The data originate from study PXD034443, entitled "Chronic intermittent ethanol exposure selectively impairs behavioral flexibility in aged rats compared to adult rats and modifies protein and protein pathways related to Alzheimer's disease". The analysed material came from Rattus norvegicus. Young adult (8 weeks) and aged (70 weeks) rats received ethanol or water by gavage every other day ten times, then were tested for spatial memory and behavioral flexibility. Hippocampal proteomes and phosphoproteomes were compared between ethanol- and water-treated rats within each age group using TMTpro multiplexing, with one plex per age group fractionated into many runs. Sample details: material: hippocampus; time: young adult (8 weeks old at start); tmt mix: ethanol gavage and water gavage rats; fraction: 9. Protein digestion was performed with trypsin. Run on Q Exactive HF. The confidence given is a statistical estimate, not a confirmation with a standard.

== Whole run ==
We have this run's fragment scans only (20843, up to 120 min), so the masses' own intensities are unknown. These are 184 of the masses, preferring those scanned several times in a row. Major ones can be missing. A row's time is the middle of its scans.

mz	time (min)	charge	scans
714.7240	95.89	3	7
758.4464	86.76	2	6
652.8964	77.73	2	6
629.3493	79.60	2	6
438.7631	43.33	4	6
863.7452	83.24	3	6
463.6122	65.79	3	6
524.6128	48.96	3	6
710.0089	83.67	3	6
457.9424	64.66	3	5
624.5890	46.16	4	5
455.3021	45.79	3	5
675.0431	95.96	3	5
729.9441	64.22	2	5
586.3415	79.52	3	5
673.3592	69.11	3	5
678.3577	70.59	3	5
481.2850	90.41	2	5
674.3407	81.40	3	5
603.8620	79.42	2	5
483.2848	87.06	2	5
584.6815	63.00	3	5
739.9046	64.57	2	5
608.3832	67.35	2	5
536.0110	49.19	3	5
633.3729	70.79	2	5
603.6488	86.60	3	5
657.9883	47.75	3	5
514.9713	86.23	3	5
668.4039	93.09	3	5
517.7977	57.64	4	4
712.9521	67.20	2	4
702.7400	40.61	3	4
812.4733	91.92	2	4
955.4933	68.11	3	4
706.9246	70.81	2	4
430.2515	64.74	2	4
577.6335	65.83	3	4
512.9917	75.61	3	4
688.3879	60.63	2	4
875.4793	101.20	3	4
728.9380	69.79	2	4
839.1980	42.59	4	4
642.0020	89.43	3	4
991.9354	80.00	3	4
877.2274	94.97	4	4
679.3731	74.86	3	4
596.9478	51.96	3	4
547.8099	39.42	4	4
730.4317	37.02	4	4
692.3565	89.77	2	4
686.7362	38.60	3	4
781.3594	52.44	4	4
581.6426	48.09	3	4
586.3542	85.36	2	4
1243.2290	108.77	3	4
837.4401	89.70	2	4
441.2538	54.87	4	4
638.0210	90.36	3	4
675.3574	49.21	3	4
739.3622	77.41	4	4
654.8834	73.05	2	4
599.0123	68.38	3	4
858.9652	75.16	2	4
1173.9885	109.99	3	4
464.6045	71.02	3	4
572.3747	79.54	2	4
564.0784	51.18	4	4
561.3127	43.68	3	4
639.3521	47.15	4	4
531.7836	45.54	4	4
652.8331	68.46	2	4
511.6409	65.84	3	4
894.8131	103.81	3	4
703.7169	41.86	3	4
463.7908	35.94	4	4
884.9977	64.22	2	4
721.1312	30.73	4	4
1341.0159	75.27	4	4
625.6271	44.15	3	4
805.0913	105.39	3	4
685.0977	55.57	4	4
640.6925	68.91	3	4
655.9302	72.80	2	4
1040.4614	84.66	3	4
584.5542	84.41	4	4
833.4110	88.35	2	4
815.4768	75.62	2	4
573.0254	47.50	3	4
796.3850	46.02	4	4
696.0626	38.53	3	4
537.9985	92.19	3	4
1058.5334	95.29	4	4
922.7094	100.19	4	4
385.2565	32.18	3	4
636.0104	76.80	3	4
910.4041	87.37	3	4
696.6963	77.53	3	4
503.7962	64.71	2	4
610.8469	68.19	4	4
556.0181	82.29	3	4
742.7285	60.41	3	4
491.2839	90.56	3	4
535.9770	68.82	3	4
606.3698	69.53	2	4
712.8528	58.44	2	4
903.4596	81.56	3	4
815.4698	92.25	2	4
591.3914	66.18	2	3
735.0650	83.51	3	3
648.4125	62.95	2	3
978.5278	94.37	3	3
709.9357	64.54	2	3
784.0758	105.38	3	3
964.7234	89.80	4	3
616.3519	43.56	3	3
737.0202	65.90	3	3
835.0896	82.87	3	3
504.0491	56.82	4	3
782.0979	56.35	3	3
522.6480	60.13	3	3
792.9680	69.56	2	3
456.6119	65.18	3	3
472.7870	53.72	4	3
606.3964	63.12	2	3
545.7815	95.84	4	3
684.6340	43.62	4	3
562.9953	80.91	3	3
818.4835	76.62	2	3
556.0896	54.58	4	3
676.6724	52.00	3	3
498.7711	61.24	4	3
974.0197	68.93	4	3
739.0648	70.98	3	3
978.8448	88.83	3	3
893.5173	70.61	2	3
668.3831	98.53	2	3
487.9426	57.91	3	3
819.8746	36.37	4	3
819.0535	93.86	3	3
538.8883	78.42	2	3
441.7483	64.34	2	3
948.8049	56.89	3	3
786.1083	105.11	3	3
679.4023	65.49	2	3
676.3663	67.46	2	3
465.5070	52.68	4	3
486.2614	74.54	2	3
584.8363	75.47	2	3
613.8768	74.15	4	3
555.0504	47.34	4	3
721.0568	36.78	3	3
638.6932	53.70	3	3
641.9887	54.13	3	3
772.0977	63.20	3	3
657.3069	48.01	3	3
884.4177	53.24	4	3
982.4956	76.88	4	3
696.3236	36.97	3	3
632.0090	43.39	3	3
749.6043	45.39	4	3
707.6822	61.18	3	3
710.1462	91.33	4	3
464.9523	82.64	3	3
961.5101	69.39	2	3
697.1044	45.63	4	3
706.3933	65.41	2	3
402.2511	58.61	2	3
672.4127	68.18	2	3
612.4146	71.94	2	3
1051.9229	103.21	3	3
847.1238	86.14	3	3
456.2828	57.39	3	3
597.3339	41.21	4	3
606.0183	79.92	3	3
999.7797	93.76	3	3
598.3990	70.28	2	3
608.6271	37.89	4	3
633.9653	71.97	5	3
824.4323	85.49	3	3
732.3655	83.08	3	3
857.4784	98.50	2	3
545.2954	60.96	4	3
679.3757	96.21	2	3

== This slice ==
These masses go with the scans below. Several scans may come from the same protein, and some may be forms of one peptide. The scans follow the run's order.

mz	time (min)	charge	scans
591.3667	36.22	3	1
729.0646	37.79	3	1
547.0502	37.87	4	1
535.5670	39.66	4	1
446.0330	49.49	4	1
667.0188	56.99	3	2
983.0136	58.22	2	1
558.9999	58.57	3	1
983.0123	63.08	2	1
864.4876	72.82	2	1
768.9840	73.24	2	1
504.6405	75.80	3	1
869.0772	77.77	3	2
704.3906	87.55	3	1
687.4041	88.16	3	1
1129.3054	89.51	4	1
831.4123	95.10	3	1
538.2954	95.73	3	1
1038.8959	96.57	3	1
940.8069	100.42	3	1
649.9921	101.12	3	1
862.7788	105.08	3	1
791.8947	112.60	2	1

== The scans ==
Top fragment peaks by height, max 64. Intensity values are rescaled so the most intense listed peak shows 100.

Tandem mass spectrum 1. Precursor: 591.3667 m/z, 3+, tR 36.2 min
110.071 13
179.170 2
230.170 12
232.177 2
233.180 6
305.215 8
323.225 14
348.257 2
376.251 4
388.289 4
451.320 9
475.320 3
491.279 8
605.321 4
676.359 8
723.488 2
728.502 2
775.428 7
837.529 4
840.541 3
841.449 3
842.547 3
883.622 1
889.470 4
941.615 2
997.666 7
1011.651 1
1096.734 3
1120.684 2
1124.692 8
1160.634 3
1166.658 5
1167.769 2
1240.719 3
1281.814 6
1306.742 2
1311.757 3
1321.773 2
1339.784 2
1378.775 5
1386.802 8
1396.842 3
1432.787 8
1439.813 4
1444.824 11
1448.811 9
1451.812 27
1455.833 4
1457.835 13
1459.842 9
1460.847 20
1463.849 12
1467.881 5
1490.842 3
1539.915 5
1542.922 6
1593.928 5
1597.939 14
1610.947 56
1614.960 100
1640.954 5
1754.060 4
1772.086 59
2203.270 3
Proposed peptide: (+304.21)-ADNAVNK(+304.21)K(+304.21) (0.90)
Peaks accounted for: y1 451.320 | y2 883.622 | y3 997.666 | y4 1096.734 | y5 1167.769 | y6 1281.814 | y7 1396.842 | b1 376.251 | b2 491.279 | b3 605.321 | b4 676.359 | b5 775.428 | b6 889.470 | b7 1321.773 | a1 348.257 | p 1772.086 | whole tag 305.215

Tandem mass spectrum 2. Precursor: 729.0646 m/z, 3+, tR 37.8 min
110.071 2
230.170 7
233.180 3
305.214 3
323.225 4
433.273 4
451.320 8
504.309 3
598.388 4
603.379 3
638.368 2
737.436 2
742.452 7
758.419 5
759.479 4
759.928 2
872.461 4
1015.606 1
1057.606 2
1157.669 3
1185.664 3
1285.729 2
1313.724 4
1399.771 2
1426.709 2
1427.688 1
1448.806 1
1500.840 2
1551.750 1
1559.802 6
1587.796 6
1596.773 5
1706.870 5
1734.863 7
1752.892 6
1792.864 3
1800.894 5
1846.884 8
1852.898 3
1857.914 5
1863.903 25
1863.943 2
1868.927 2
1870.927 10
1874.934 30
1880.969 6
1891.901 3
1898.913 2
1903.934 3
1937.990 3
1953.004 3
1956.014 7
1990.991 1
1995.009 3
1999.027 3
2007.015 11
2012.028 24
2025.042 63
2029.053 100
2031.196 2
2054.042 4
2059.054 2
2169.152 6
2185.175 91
Proposed peptide: (+304.21)-QAVRPSNQQNC(+57.02)FK(+304.21) (0.90)
Peaks accounted for: y1 451.320 | y2 598.388 | y3 758.419 | y4 872.461 | y9 1426.709 | b1 433.273 | b2 504.309 | b3 603.379 | b4 759.479 | b7 1057.606 | b8 1185.664 | b9 1313.724 | b11 1587.796 | b12 1734.863 | b4-NH3 742.452 | a8 1157.669 | a9 1285.729 | a11 1559.802 | a12 1706.870 | p 2185.175 | whole tag 305.214

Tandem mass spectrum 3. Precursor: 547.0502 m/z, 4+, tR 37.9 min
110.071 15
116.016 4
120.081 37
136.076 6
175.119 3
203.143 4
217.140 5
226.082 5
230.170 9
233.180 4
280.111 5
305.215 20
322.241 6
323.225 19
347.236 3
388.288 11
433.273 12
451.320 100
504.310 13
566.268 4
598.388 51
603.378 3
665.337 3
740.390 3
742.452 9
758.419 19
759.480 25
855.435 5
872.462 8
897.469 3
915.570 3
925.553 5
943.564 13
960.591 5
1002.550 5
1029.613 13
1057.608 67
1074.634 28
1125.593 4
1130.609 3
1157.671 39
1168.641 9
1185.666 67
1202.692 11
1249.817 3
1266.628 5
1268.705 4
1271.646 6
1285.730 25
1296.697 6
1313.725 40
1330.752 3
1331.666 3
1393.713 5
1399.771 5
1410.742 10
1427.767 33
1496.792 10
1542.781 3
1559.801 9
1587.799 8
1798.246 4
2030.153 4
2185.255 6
Same neutral mass as scan 2, in a different charge state and at about the same time. Recurring here: scan 2's b7, b8, b9, b11, y1, y2, y3 and y4.
Proposed peptide: (+304.21)-QAVRPSNQQNC(+57.02)FK(+304.21) (0.99)
Peaks accounted for: y1 451.320 | y2 598.388 | y3 758.419 | y4 872.462 | y8^2 665.337 | b1 433.273 | b2 504.310 | b3 603.378 | b4 759.480 | b6 943.564 | b7 1057.608 | b8 1185.666 | b9 1313.725 | b10 1427.767 | b11 1587.799 | y4-NH3 855.435 | b4-NH3 742.452 | b6-H2O 925.553 | b8-NH3 1168.641 | b9-NH3 1296.697 | b10-NH3 1410.742 | a6 915.570 | a7 1029.613 | a8 1157.671 | a9 1285.730 | a10 1399.771 | a11 1559.801 | imm. F 120.081 | whole tag 305.215

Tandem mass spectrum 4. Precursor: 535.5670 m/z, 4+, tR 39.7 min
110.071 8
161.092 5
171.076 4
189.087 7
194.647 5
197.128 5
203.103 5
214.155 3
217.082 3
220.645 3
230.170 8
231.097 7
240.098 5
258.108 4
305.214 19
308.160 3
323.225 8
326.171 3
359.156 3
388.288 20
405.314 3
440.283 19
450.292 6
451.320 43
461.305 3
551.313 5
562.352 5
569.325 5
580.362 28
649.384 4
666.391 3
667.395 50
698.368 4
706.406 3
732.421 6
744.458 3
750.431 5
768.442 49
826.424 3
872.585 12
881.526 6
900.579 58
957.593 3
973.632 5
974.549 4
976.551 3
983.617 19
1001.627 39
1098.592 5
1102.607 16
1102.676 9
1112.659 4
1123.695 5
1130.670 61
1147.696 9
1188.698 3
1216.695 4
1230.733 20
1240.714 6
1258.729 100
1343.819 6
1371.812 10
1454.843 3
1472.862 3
Proposed peptide: (+304.21)-K(+304.21)YTEQITSEK(+304.21) (0.99)
Peaks accounted for: y1 451.320 | y2 580.362 | y3 667.395 | y4 768.442 | y5 881.526 | b2 900.579 | b3 1001.627 | b4 1130.670 | b5 1258.729 | b6 1371.812 | b7 1472.862 | y2-H2O 562.352 | y3-H2O 649.384 | y4-H2O 750.431 | b3-H2O 983.617 | b4-H2O 1112.659 | b5-H2O 1240.714 | b7-H2O 1454.843 | a2 872.585 | a3 973.632 | a4 1102.676 | a5 1230.733 | a6 1343.819 | internal-TS-CO 161.092 | internal-TS-H2O 171.076 | internal-TS 189.087 | internal-TE-CO 203.103 | internal-SE 217.082 | internal-TE 231.097 | internal-EQ-H2O 240.098 | internal-EQ 258.108 | internal-TEQ 359.156 | whole tag 305.214

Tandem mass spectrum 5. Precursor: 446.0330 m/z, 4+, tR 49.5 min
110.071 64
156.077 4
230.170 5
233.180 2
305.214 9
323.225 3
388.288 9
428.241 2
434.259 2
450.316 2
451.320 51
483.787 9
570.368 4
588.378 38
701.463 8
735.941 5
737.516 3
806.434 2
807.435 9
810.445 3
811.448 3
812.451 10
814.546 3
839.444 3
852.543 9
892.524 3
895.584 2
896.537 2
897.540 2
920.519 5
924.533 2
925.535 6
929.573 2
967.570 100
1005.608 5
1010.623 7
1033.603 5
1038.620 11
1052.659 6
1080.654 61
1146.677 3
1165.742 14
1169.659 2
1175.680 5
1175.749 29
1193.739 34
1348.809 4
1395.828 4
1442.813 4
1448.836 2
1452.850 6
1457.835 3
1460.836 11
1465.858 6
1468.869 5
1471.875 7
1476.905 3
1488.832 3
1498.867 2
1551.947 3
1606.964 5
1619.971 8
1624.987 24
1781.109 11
Proposed peptide: (+304.21)-K(+304.21)DDLLHK(+304.21) (0.99)
Peaks accounted for: y1 451.320 | y2 588.378 | y3 701.463 | y4 814.546 | y5 929.573 | b1 737.516 | b2 852.543 | b3 967.570 | b4 1080.654 | b5 1193.739 | y2-H2O 570.368 | a4 1052.659 | a5 1165.742 | p 1781.109 | imm. H 110.071 | whole tag 305.214

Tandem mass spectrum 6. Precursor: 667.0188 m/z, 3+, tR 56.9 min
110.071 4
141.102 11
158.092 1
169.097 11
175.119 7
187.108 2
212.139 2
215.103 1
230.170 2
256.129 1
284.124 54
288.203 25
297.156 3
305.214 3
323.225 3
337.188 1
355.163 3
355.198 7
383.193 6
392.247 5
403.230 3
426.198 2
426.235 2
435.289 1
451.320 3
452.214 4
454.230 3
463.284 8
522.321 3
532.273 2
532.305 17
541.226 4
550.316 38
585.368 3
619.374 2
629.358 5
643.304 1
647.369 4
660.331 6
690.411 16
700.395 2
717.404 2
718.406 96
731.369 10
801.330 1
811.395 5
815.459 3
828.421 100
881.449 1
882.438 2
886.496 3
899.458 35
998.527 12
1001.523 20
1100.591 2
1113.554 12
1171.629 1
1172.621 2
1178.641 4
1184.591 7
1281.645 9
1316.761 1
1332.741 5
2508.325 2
Proposed peptide: (+304.21)-SASPAPADVAPAQEDLR (0.99)
Peaks accounted for: y1 175.119 | y2 288.203 | y3 403.230 | y4 532.273 | y5 660.331 | y6 731.369 | y7 828.421 | y8 899.458 | y9 998.527 | y10 1113.554 | y11 1184.591 | y12 1281.645 | b1 392.247 | b2 463.284 | b3 550.316 | b4 647.369 | b5 718.406 | b6 815.459 | b7 886.496 | b8 1001.523 | b9 1100.591 | b10 1171.629 | y1-NH3 158.092 | y5-NH3 643.304 | y7-NH3 811.395 | y8-H2O 881.449 | y8-NH3 882.438 | b3-H2O 532.305 | b4-H2O 629.358 | b5-H2O 700.395 | a2 435.289 | a3 522.321 | a4 619.374 | a5 690.411 | internal-PA-CO 141.102 | internal-PA 169.097 | internal-DV-CO 187.108 | internal-DV 215.103 | internal-ASP 256.129 | internal-PAD 284.124 | internal-PAQ 297.156 | internal-PAPA 337.188 | internal-APAD 355.163 | internal-PADV 383.193 | internal-PAQE 426.198 | internal-PAPAD 452.214 | internal-PADVA 454.230 | internal-PAQED 541.226 | whole tag 305.214

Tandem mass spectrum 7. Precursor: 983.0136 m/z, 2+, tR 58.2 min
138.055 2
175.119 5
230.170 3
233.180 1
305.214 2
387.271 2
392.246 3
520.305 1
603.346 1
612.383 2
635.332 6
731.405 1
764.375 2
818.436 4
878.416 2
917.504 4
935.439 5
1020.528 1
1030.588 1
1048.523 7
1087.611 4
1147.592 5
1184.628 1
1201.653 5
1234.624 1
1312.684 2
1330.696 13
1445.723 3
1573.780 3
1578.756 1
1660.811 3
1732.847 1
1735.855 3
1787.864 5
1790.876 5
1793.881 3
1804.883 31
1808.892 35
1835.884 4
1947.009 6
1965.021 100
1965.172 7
Proposed peptide: (+304.21)-SQDENGIVSQSEVIR (0.99)
Peaks accounted for: y1 175.119 | y3 387.271 | y5 603.346 | y6 731.405 | y7 818.436 | y8 917.504 | y9 1030.588 | y10 1087.611 | y11 1201.653 | y12 1330.696 | y13 1445.723 | y14 1573.780 | b1 392.246 | b2 520.305 | b3 635.332 | b4 764.375 | b5 878.416 | b6 935.439 | b7 1048.523 | b8 1147.592 | b9 1234.624 | b12 1578.756 | y11-NH3 1184.628 | y12-H2O 1312.684 | b13-NH3 1660.811 | a7 1020.528 | p 1965.021 | whole tag 305.214

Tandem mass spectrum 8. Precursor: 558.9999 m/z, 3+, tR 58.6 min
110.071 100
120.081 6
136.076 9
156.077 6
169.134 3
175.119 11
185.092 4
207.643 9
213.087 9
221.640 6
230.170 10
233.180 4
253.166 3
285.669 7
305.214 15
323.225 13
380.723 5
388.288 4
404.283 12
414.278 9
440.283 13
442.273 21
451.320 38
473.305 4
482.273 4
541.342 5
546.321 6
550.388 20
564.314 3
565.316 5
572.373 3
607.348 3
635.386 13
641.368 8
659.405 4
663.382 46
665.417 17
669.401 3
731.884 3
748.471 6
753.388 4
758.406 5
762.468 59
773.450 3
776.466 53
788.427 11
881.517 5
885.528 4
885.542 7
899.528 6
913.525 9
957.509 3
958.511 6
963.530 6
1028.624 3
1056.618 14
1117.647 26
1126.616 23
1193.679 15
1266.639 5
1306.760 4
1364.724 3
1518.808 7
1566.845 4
Proposed peptide: (+304.21)-VC(+57.02)VLHPDVK(+304.21) (0.99)
Peaks accounted for: y1 451.320 | y2 550.388 | y3 665.417 | y4 762.468 | y5 899.528 | b1 404.283 | b2 564.314 | b3 663.382 | b4 776.466 | b5 913.525 | y5-H2O 881.517 | a3 635.386 | a4 748.471 | a5 885.528 | internal-PD-CO 185.092 | internal-PD 213.087 | imm. H 110.071 | whole tag 305.214

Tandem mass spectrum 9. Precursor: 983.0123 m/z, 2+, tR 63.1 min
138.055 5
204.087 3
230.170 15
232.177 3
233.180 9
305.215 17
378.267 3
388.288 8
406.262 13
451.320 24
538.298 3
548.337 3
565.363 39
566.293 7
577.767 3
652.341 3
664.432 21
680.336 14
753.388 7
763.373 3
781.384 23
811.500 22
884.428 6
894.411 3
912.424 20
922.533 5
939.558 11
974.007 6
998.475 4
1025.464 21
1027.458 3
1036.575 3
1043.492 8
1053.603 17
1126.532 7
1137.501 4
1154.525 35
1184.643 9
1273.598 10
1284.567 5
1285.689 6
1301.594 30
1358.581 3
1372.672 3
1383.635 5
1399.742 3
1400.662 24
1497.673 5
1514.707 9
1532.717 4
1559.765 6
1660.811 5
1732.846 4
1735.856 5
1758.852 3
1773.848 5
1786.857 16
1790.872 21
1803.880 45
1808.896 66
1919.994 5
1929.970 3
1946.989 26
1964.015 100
Proposed peptide: (+304.21)-TC(+57.02)NTMNQFVNK(+304.21) (0.99)
Peaks accounted for: y1 451.320 | y2 565.363 | y3 664.432 | y4 811.500 | y5 939.558 | y6 1053.603 | y7 1184.643 | y8 1285.689 | y9 1399.742 | y10 1559.765 | b1 406.262 | b2 566.293 | b3 680.336 | b4 781.384 | b5 912.424 | b7 1154.525 | b8 1301.594 | b9 1400.662 | b10 1514.707 | y2-NH3 548.337 | y5-NH3 922.533 | y6-NH3 1036.575 | b4-H2O 763.373 | b5-H2O 894.411 | b7-NH3 1137.501 | b8-NH3 1284.567 | b9-NH3 1383.635 | b10-NH3 1497.673 | a1 378.267 | a2 538.298 | a3 652.341 | a4 753.388 | a5 884.428 | a7 1126.532 | a8 1273.598 | a9 1372.672 | p-H2O^2 974.007 | whole tag 305.215

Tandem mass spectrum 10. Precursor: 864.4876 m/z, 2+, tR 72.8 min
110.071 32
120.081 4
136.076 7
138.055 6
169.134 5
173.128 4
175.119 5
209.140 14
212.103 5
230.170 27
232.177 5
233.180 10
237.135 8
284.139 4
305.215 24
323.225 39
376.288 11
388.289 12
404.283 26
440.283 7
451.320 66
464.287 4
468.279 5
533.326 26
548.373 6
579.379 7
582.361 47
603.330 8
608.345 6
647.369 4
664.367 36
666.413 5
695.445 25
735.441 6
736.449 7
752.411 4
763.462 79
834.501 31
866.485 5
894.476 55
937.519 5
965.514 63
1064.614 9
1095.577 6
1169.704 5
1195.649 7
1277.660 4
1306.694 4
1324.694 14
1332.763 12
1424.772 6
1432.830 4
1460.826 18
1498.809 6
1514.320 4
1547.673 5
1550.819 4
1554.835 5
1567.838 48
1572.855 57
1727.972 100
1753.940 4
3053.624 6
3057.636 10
Proposed peptide: (+304.21)-VEMVMAPSQK(+304.21) (0.99)
Peaks accounted for: y1 451.320 | y2 579.379 | y3 666.413 | y4 763.462 | y5 834.501 | y7 1064.614 | y8 1195.649 | y9 1324.694 | b1 404.283 | b2 533.326 | b3 664.367 | b5 894.476 | b6 965.514 | b9 1277.660 | y9-H2O 1306.694 | a1 376.288 | a5 866.485 | a6 937.519 | p 1727.972 | whole tag 305.215

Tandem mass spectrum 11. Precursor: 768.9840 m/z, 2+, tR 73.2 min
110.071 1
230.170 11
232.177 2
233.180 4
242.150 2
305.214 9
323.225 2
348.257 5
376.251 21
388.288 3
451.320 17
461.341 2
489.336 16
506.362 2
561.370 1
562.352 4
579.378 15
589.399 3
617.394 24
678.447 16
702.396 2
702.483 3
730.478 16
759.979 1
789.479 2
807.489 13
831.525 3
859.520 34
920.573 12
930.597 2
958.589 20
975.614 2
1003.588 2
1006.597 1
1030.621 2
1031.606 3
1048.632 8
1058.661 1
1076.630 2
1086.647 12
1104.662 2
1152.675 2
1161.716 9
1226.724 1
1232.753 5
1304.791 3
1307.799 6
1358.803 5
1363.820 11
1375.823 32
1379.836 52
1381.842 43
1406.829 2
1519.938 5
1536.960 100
Proposed peptide: (+304.21)-ALQLEVQK(+304.21) (0.99)
Peaks accounted for: y1 451.320 | y2 579.378 | y3 678.447 | y4 807.489 | y5 920.573 | y6 1048.632 | y7 1161.716 | b1 376.251 | b2 489.336 | b3 617.394 | b4 730.478 | b5 859.520 | b6 958.589 | b7 1086.647 | y2-H2O 561.370 | y2-NH3 562.352 | y4-H2O 789.479 | y6-H2O 1030.621 | y6-NH3 1031.606 | a1 348.257 | a2 461.341 | a3 589.399 | a4 702.483 | a5 831.525 | a6 930.597 | p-H2O^2 759.979 | p 1536.960 | internal-LQ 242.150 | whole tag 305.214

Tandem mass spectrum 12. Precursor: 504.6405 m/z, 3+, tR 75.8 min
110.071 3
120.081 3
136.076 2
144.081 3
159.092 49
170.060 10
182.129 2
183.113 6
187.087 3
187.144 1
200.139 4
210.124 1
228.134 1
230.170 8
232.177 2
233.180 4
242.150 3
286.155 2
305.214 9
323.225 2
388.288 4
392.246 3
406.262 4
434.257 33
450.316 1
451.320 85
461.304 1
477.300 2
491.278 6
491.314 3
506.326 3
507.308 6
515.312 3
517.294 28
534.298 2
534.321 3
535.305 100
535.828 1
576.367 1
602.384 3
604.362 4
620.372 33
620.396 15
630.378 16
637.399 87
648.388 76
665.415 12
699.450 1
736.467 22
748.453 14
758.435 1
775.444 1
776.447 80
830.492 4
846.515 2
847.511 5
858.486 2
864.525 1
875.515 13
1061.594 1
Proposed peptide: (+304.21)-ETLQVWK(+304.21) (0.50) / (+304.21)-ETIQVWK(+304.21) (0.50)
I/L variants: identical fragment masses.
Peaks accounted for under the best match: y1 451.320 | y2 637.399 | y3 736.467 | y4 864.525 | b1 434.257 | b2 535.305 | b3 648.388 | b4 776.447 | b5 875.515 | b6 1061.594 | y2-NH3 620.372 | y4-H2O 846.515 | b2-H2O 517.294 | b3-H2O 630.378 | b4-H2O 758.435 | b5-NH3 858.486 | a1 406.262 | a2 507.308 | a3 620.396 | a4 748.453 | internal-QV-CO 200.139 | internal-QV 228.134 | internal-LQ 242.150 | internal-VW 286.155 | imm. W 159.092 | whole tag 305.214

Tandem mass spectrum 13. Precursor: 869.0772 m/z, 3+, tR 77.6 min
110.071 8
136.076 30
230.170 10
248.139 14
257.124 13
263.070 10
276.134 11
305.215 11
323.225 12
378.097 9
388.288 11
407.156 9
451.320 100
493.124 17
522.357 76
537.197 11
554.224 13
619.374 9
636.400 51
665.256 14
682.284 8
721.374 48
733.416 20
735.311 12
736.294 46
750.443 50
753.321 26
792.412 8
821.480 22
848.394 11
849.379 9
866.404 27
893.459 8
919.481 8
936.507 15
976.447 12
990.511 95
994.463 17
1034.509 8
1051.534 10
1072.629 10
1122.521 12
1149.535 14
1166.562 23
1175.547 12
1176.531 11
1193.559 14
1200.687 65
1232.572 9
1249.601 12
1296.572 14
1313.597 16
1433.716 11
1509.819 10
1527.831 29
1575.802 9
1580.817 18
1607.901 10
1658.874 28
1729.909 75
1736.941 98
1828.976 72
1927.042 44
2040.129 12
Proposed peptide: unassigned

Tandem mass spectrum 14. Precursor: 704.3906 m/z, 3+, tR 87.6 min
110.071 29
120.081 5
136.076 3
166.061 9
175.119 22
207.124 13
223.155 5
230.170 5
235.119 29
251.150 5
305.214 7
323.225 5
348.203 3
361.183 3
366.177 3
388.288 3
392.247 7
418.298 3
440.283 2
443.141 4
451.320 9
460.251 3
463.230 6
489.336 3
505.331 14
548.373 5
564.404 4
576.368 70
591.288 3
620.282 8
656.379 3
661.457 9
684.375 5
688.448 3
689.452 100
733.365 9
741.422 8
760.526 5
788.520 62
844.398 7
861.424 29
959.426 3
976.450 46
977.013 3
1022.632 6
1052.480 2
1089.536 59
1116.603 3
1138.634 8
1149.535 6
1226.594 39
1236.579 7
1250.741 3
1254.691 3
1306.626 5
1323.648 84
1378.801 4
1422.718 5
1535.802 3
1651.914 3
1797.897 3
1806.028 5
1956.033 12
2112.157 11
Proposed peptide: (+304.21)-SLALVPHLDQLC(+57.02)VADR (0.99)
Peaks accounted for: y1 175.119 | y3 361.183 | y4 460.251 | y5 620.282 | y6 733.365 | y7 861.424 | y8 976.450 | y9 1089.536 | y10 1226.594 | y11 1323.648 | y12 1422.718 | y13 1535.802 | b1 392.247 | b2 505.331 | b3 576.368 | b4 689.452 | b5 788.520 | b7 1022.632 | b9 1250.741 | b10 1378.801 | b12 1651.914 | y7-NH3 844.398 | y8-NH3 959.426 | y11-NH3 1306.626 | a3 548.373 | a4 661.457 | a5 760.526 | internal-PH-CO 207.124 | internal-HL-CO 223.155 | internal-PH 235.119 | internal-HL 251.150 | internal-PHL 348.203 | internal-HLD 366.177 | internal-PHLD 463.230 | internal-PHLDQ 591.288 | imm. H 110.071 | whole tag 305.214

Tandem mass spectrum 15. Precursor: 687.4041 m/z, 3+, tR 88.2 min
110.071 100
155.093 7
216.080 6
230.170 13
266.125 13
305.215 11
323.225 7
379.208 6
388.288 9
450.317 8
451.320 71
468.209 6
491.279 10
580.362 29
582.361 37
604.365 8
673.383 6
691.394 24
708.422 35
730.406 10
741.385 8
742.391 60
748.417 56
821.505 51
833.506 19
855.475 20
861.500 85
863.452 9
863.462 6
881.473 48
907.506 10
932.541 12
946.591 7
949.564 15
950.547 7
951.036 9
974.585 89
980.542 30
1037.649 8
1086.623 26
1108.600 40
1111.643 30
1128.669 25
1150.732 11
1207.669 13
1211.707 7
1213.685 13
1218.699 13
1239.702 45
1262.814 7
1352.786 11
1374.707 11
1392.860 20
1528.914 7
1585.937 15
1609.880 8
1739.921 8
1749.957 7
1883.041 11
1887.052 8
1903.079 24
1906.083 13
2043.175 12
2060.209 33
Proposed peptide: (+304.21)-GELSGLLHQLQEK(+304.21) (0.99)
Peaks accounted for: y1 451.320 | y2 580.362 | y3 708.422 | y4 821.505 | y5 949.564 | y6 1086.623 | b2 491.279 | b3 604.365 | b4 691.394 | b5 748.417 | b6 861.500 | b7 974.585 | b8 1111.643 | b9 1239.702 | b10 1352.786 | b12 1609.880 | y5-NH3 932.541 | b4-H2O 673.383 | b5-H2O 730.406 | a6 833.506 | a7 946.591 | a9 1211.707 | p 2060.209 | internal-HQ 266.125 | internal-LHQ 379.208 | imm. H 110.071 | whole tag 305.215

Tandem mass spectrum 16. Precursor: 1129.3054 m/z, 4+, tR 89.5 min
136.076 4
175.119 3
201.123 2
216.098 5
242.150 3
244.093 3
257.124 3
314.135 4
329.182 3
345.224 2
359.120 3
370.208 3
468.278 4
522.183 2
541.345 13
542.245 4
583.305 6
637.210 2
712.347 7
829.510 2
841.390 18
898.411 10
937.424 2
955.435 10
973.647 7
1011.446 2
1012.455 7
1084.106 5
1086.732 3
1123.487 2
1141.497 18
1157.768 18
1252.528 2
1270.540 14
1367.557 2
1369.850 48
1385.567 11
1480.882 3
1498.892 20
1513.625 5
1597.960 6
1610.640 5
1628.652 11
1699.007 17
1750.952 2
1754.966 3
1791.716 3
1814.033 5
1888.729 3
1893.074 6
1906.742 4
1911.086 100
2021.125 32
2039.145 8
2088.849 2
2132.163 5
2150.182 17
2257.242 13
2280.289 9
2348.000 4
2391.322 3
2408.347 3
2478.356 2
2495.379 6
Proposed peptide: (+304.21)-YDEEGGGEEDQDYDLSQLQQPDTVEPDAIK(+304.21)PVGIR (0.99)
Peaks accounted for: y1 175.119 | y3 345.224 | y5 541.345 | y6 973.647 | y7 1086.732 | y8 1157.768 | y10 1369.850 | y11 1498.892 | y12 1597.960 | y13 1699.007 | y14 1814.033 | y15 1911.086 | y16 2039.145 | y17^2 1084.106 | y18 2280.289 | y19 2408.347 | y20 2495.379 | b1 468.278 | b2 583.305 | b3 712.347 | b4 841.390 | b5 898.411 | b6 955.435 | b7 1012.455 | b8 1141.497 | b9 1270.540 | b10 1385.567 | b11 1513.625 | b12 1628.652 | b13 1791.716 | b14 1906.742 | b18 2348.000 | y11-H2O 1480.882 | y15-H2O 1893.074 | y16-H2O 2021.125 | y17-NH3 2150.182 | y19-NH3 2391.322 | y20-NH3 2478.356 | b6-H2O 937.424 | b8-H2O 1123.487 | b9-H2O 1252.528 | b10-H2O 1367.557 | b12-H2O 1610.640 | b14-H2O 1888.729 | b16-H2O 2088.849 | internal-LS 201.123 | internal-SQ 216.098 | internal-QL 242.150 | internal-DQ 244.093 | internal-QQ 257.124 | internal-PDT 314.135 | internal-LSQ 329.182 | internal-DQD 359.120 | internal-QLQ 370.208 | internal-DQDY 522.183 | internal-PDTVE 542.245 | internal-PDAIK(+304.21) 829.510 | imm. Y 136.076

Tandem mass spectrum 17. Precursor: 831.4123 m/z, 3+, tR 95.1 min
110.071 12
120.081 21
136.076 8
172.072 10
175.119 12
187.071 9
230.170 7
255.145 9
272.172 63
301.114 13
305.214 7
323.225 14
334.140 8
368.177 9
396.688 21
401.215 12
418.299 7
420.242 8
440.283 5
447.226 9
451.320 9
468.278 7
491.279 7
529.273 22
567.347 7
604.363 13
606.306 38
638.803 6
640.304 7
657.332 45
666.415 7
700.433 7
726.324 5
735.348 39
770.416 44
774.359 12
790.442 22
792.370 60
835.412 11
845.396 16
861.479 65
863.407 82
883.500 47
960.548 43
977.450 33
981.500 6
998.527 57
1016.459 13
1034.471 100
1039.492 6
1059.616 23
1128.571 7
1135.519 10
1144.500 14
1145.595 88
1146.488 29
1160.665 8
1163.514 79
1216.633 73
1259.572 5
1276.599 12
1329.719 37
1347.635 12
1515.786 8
Proposed peptide: (+304.21)-DADEGANGELAFDLLQQEPR (0.99)
Peaks accounted for: y1 175.119 | y2 272.172 | y3 401.215 | y4 529.273 | y5 657.332 | y6 770.416 | y7 883.500 | y8 998.527 | y9 1145.595 | y10 1216.633 | y11 1329.719 | y13 1515.786 | b1 420.242 | b2 491.279 | b3 606.306 | b4 735.348 | b5 792.370 | b6 863.407 | b7 977.450 | b8 1034.471 | b9 1163.514 | b10 1276.599 | b11 1347.635 | y2-NH3 255.145 | y5-NH3 640.304 | y8-NH3 981.500 | y9-NH3 1128.571 | b5-H2O 774.359 | b6-H2O 845.396 | b8-H2O 1016.459 | b9-NH3 1146.488 | b10-NH3 1259.572 | a6 835.412 | a9 1135.519 | internal-NG 172.072 | internal-AD 187.071 | internal-NGE 301.114 | internal-AFD 334.140 | internal-LAFD 447.226 | imm. F 120.081 | whole tag 305.214

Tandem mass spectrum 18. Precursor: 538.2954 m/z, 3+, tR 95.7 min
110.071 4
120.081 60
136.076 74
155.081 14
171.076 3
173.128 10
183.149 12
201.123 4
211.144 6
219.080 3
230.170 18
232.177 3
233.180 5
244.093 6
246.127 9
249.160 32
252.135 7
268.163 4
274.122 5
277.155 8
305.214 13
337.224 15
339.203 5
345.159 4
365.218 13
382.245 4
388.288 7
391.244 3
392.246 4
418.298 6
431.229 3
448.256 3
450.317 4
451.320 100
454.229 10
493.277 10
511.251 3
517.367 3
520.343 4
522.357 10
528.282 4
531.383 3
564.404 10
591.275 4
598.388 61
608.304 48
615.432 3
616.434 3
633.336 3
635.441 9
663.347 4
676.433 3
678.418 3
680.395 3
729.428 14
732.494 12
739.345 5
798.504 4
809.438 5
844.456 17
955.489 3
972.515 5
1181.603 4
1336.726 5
Proposed peptide: YLPGPLQDMFK(+304.21) (0.99)
Peaks accounted for: y1 451.320 | y2 598.388 | y3 729.428 | y3^2 365.218 | y4 844.456 | y5 972.515 | y9 1336.726 | b2 277.155 | b4 431.229 | b5 528.282 | y5-NH3 955.489 | a2 249.160 | internal-PG 155.081 | internal-LP-CO 183.149 | internal-LP 211.144 | internal-QD 244.093 | internal-PGP 252.135 | internal-PLQ 339.203 | internal-PLQD 454.229 | internal-PGPLQ 493.277 | internal-PGPLQD 608.304 | imm. F 120.081 | imm. Y 136.076 | whole tag 305.214

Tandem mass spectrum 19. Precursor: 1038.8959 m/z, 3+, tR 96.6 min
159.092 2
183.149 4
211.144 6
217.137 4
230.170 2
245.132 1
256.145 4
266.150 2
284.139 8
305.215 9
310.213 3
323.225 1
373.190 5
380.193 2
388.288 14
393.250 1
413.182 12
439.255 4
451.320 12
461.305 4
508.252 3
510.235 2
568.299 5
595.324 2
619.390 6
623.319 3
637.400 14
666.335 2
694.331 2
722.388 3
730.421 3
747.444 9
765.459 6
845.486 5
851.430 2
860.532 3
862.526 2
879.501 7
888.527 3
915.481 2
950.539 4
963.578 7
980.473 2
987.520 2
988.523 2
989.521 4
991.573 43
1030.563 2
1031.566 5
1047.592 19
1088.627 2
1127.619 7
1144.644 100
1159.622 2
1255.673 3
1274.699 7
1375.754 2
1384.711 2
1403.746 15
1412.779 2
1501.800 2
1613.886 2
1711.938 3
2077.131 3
Proposed peptide: MLQWK(+304.21)PWEPLVEEPPANQWK(+304.21) (0.99)
Peaks accounted for: y1 451.320 | y2 637.400 | y3 765.459 | y4 879.501 | y5 950.539 | y6 1047.592 | y7 1144.644 | y10 1501.800 | y12 1711.938 | b2 245.132 | b3 373.190 | b5 991.573 | b6 1088.627 | b7 1274.699 | b8 1403.746 | b10 1613.886 | y2-H2O 619.390 | y3-H2O 747.444 | y6-NH3 1030.563 | y7-NH3 1127.619 | y8-H2O 1255.673 | y9-H2O 1384.711 | a2 217.137 | a5 963.578 | a8 1375.754 | internal-PL-CO 183.149 | internal-PL 211.144 | internal-PW-CO 256.145 | internal-PPA 266.150 | internal-PW 284.139 | internal-PLV 310.213 | internal-PPAN 380.193 | internal-PWE 413.182 | internal-EPLV 439.255 | internal-PPANQ 508.252 | internal-PWEP 510.235 | internal-PLVEE 568.299 | internal-PWEPL 623.319 | internal-PPANQW 694.331 | internal-PWEPLV 722.388 | internal-K(+304.21)PWE 845.486 | internal-LQWK(+304.21) 860.532 | imm. W 159.092 | whole tag 305.215

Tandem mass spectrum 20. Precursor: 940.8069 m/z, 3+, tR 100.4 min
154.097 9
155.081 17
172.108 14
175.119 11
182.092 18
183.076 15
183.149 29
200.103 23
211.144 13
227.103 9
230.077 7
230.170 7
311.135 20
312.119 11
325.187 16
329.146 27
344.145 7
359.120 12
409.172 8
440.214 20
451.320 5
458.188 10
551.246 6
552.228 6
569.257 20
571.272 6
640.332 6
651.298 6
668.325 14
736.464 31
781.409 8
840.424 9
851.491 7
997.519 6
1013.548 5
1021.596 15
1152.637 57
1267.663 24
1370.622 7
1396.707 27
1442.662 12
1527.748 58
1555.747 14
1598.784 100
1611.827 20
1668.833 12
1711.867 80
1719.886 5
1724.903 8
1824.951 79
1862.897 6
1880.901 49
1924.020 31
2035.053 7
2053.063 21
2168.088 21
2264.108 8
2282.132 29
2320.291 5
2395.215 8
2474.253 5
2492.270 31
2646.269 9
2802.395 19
Proposed peptide: QAEPLNDEVLLAMEDMGLDK(+304.21)ER (0.99)
Peaks accounted for: y1 175.119 | y3 736.464 | y4 851.491 | y6 1021.596 | y7 1152.637 | y8 1267.663 | y9 1396.707 | y10 1527.748 | y11 1598.784 | y12 1711.867 | y13 1824.951 | y14 1924.020 | y15 2053.063 | y16 2168.088 | y17 2282.132 | y18 2395.215 | y19 2492.270 | b2 200.103 | b3 329.146 | y15-H2O 2035.053 | y17-H2O 2264.108 | y19-H2O 2474.253 | b2-H2O 182.092 | b2-NH3 183.076 | b3-H2O 311.135 | b3-NH3 312.119 | b4-NH3 409.172 | a2 172.108 | internal-PL-CO 183.149 | internal-PL 211.144 | internal-EP 227.103 | internal-ND 230.077 | internal-PLN 325.187 | internal-DEV 344.145 | internal-NDE 359.120 | internal-PLND 440.214 | internal-NDEV 458.188 | internal-PLNDE 569.257 | internal-PLNDEV 668.325

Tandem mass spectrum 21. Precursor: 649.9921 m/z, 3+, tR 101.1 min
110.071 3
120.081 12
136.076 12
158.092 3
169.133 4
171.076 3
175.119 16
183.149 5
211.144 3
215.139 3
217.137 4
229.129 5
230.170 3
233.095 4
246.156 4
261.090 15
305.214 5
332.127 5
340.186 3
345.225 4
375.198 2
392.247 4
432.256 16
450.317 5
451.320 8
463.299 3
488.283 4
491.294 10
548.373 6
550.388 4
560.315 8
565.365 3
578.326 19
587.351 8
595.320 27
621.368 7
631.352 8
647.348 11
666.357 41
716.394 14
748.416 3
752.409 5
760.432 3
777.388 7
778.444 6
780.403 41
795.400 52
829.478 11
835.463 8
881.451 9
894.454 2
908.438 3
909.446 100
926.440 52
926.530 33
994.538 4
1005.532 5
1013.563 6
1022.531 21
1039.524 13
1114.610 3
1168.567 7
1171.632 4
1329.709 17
Proposed peptide: (+304.21)-WSAMEIMEAYSVAR (0.99)
Peaks accounted for: y1 175.119 | y2 246.156 | y3 345.225 | y4 432.256 | y5 595.320 | y6 666.357 | y7 795.400 | y8 926.440 | y9 1039.524 | y10 1168.567 | b1 491.294 | b2 578.326 | b4 780.403 | b5 909.446 | b6 1022.531 | y1-NH3 158.092 | y2-NH3 229.129 | y7-H2O 777.388 | y8-H2O 908.438 | b2-H2O 560.315 | b3-H2O 631.352 | a1 463.299 | a3 621.368 | a4 752.409 | a5 881.451 | a6 994.538 | internal-ME-CO 233.095 | internal-ME 261.090 | internal-AME 332.127 | imm. Y 136.076 | whole tag 305.214
Probably co-isolated: (+304.21)-SWSLGTSPLEVLAER, charge 3, m/z 650.36; its peaks: y3 375.198 | y4 488.283 | y5 587.351 | y6 716.394 | b4 778.444 | y7 829.478 | b5 835.463 | y8 926.530 | y9 1013.563 | y10 1114.610 | y11 1171.632

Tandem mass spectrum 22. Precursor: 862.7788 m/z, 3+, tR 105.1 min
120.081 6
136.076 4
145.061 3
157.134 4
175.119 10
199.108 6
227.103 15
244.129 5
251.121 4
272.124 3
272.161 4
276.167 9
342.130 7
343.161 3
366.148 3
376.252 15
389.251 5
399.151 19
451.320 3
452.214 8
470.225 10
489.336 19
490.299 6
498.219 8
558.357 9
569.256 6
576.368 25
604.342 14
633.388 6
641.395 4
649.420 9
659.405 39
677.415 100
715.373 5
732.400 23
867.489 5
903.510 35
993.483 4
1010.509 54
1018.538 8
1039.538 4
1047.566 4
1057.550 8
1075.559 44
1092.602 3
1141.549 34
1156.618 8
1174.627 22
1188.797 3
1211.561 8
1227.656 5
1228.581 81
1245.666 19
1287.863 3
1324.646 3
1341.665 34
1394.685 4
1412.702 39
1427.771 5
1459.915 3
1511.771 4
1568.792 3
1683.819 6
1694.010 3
Proposed peptide: (+304.21)-ALSTPEN(+0.98)GVALSMFMQNTLTR (0.99)
Peaks accounted for: y1 175.119 | y2 276.167 | y3 389.251 | y4 490.299 | y5 604.342 | y6 732.400 | y8 1010.509 | y9 1141.549 | y10 1228.581 | y11 1341.665 | y12 1412.702 | y13 1511.771 | y14 1568.792 | y15 1683.819 | b1 376.252 | b2 489.336 | b3 576.368 | b4 677.415 | b6 903.510 | b7 1018.538 | b8 1075.559 | b9 1174.627 | b10 1245.666 | y6-NH3 715.373 | y8-NH3 993.483 | y10-NH3 1211.561 | y11-NH3 1324.646 | y12-H2O 1394.685 | b3-H2O 558.357 | b4-H2O 659.405 | b8-H2O 1057.550 | b9-H2O 1156.618 | b10-H2O 1227.656 | b12-H2O 1427.771 | a4 649.420 | a8 1047.566 | internal-TP 199.108 | internal-PE 227.103 | internal-N(+0.98)GV 272.124 | internal-ALS 272.161 | internal-PEN(+0.98) 342.130 | internal-N(+0.98)GVA 343.161 | internal-SMF 366.148 | internal-PEN(+0.98)G 399.151 | internal-PEN(+0.98)GV 498.219 | internal-PEN(+0.98)GVA 569.256 | imm. F 120.081

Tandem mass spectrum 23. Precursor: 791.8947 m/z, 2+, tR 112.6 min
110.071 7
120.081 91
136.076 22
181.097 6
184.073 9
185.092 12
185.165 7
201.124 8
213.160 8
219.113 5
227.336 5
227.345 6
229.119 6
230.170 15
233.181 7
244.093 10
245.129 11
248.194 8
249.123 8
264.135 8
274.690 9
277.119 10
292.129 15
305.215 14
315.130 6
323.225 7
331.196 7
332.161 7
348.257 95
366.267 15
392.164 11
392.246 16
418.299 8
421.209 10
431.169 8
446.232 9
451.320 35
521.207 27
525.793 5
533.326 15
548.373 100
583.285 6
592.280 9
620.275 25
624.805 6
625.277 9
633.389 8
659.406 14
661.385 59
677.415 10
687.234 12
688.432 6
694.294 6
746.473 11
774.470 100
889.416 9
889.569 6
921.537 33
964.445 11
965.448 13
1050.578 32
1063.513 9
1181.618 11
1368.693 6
Proposed peptide: unknown
Some peaks fit a peptide that may have been co-isolated: (+304.21)-LDQLFEMADQYQYQVVLVEPK(+304.21), charge 4, m/z 791.93; its peaks: y1 451.320 | b2 533.326 | y2 548.373 | b3 661.385 | y3 677.415 | b4 774.470 | y5 889.569 | b5 921.537 | b6 1050.578 | b7 1181.618

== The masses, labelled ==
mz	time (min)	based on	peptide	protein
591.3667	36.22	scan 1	(+304.21)-ADNAVNK(+304.21)K(+304.21)	Atp8a1
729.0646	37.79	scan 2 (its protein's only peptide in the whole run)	(+304.21)-QAVRPSNQQNC(+57.02)FK(+304.21)	Thsd7a (rests on one peptide)
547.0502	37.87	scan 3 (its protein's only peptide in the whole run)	(+304.21)-QAVRPSNQQNC(+57.02)FK(+304.21)	Thsd7a (rests on one peptide)
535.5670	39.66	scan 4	(+304.21)-K(+304.21)YTEQITSEK(+304.21)	Ndufa5
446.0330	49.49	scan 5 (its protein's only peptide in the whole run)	(+304.21)-K(+304.21)DDLLHK(+304.21)	Vezt (rests on one peptide)
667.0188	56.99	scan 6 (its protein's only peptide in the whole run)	(+304.21)-SASPAPADVAPAQEDLR	G3bp1 (rests on one peptide)
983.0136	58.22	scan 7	(+304.21)-SQDENGIVSQSEVIR	Atp8a1
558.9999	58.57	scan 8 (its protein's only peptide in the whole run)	(+304.21)-VC(+57.02)VLHPDVK(+304.21)	Gtpbp6 (rests on one peptide)
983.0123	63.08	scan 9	(+304.21)-TC(+57.02)NTMNQFVNK(+304.21)	Cops6
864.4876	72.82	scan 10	(+304.21)-VEMVMAPSQK(+304.21)	Ktn1
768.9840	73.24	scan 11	(+304.21)-ALQLEVQK(+304.21)	Ktn1
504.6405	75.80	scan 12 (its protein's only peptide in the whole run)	(+304.21)-ETLQVWK(+304.21) (I or L uncertain)	Renbp (rests on one peptide)
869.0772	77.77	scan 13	unlabelled	-
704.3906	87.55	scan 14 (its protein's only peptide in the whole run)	(+304.21)-SLALVPHLDQLC(+57.02)VADR	Pam (rests on one peptide)
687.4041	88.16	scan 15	(+304.21)-GELSGLLHQLQEK(+304.21)	Ktn1
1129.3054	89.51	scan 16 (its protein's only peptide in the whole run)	(+304.21)-YDEEGGGEEDQDYDLSQLQQPDTVEPDAIK(+304.21)PVGIR	Cdh2 (rests on one peptide)
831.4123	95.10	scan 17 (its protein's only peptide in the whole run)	(+304.21)-DADEGANGELAFDLLQQEPR	Pcdh8 (rests on one peptide)
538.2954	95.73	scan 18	YLPGPLQDMFK(+304.21)	Cplx2 (or a close relative)
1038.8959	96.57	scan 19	MLQWK(+304.21)PWEPLVEEPPANQWK(+304.21)	Ndufa5
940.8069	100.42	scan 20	QAEPLNDEVLLAMEDMGLDK(+304.21)ER	Sik3
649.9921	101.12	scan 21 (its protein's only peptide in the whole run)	(+304.21)-WSAMEIMEAYSVAR	Kcnab1 (rests on one peptide)
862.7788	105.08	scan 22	(+304.21)-ALSTPEN(+0.98)GVALSMFMQNTLTR	Echdc1
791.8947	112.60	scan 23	unlabelled	-

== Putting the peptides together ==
- Scans 1 and 7: 2 peptides of Phospholipid-transporting ATPase (Atp8a1, A6JDA0). These scans cover residues 126-133 and 1062-1076 of its 1088 residues.
- Scans 4 and 19: 2 peptides of NADH dehydrogenase [ubiquinone] 1 alpha subcomplex subunit 5 (Ndufa5, Q63362). These scans cover residues 46-55 and 94-113 of its 116 residues.
- Scans 10, 11 and 15: 3 peptides of Kinectin 1 (Ktn1, A0A8I6A4W2). These scans cover residues 181-190, 327-339 and 711-718 of its 1325 residues.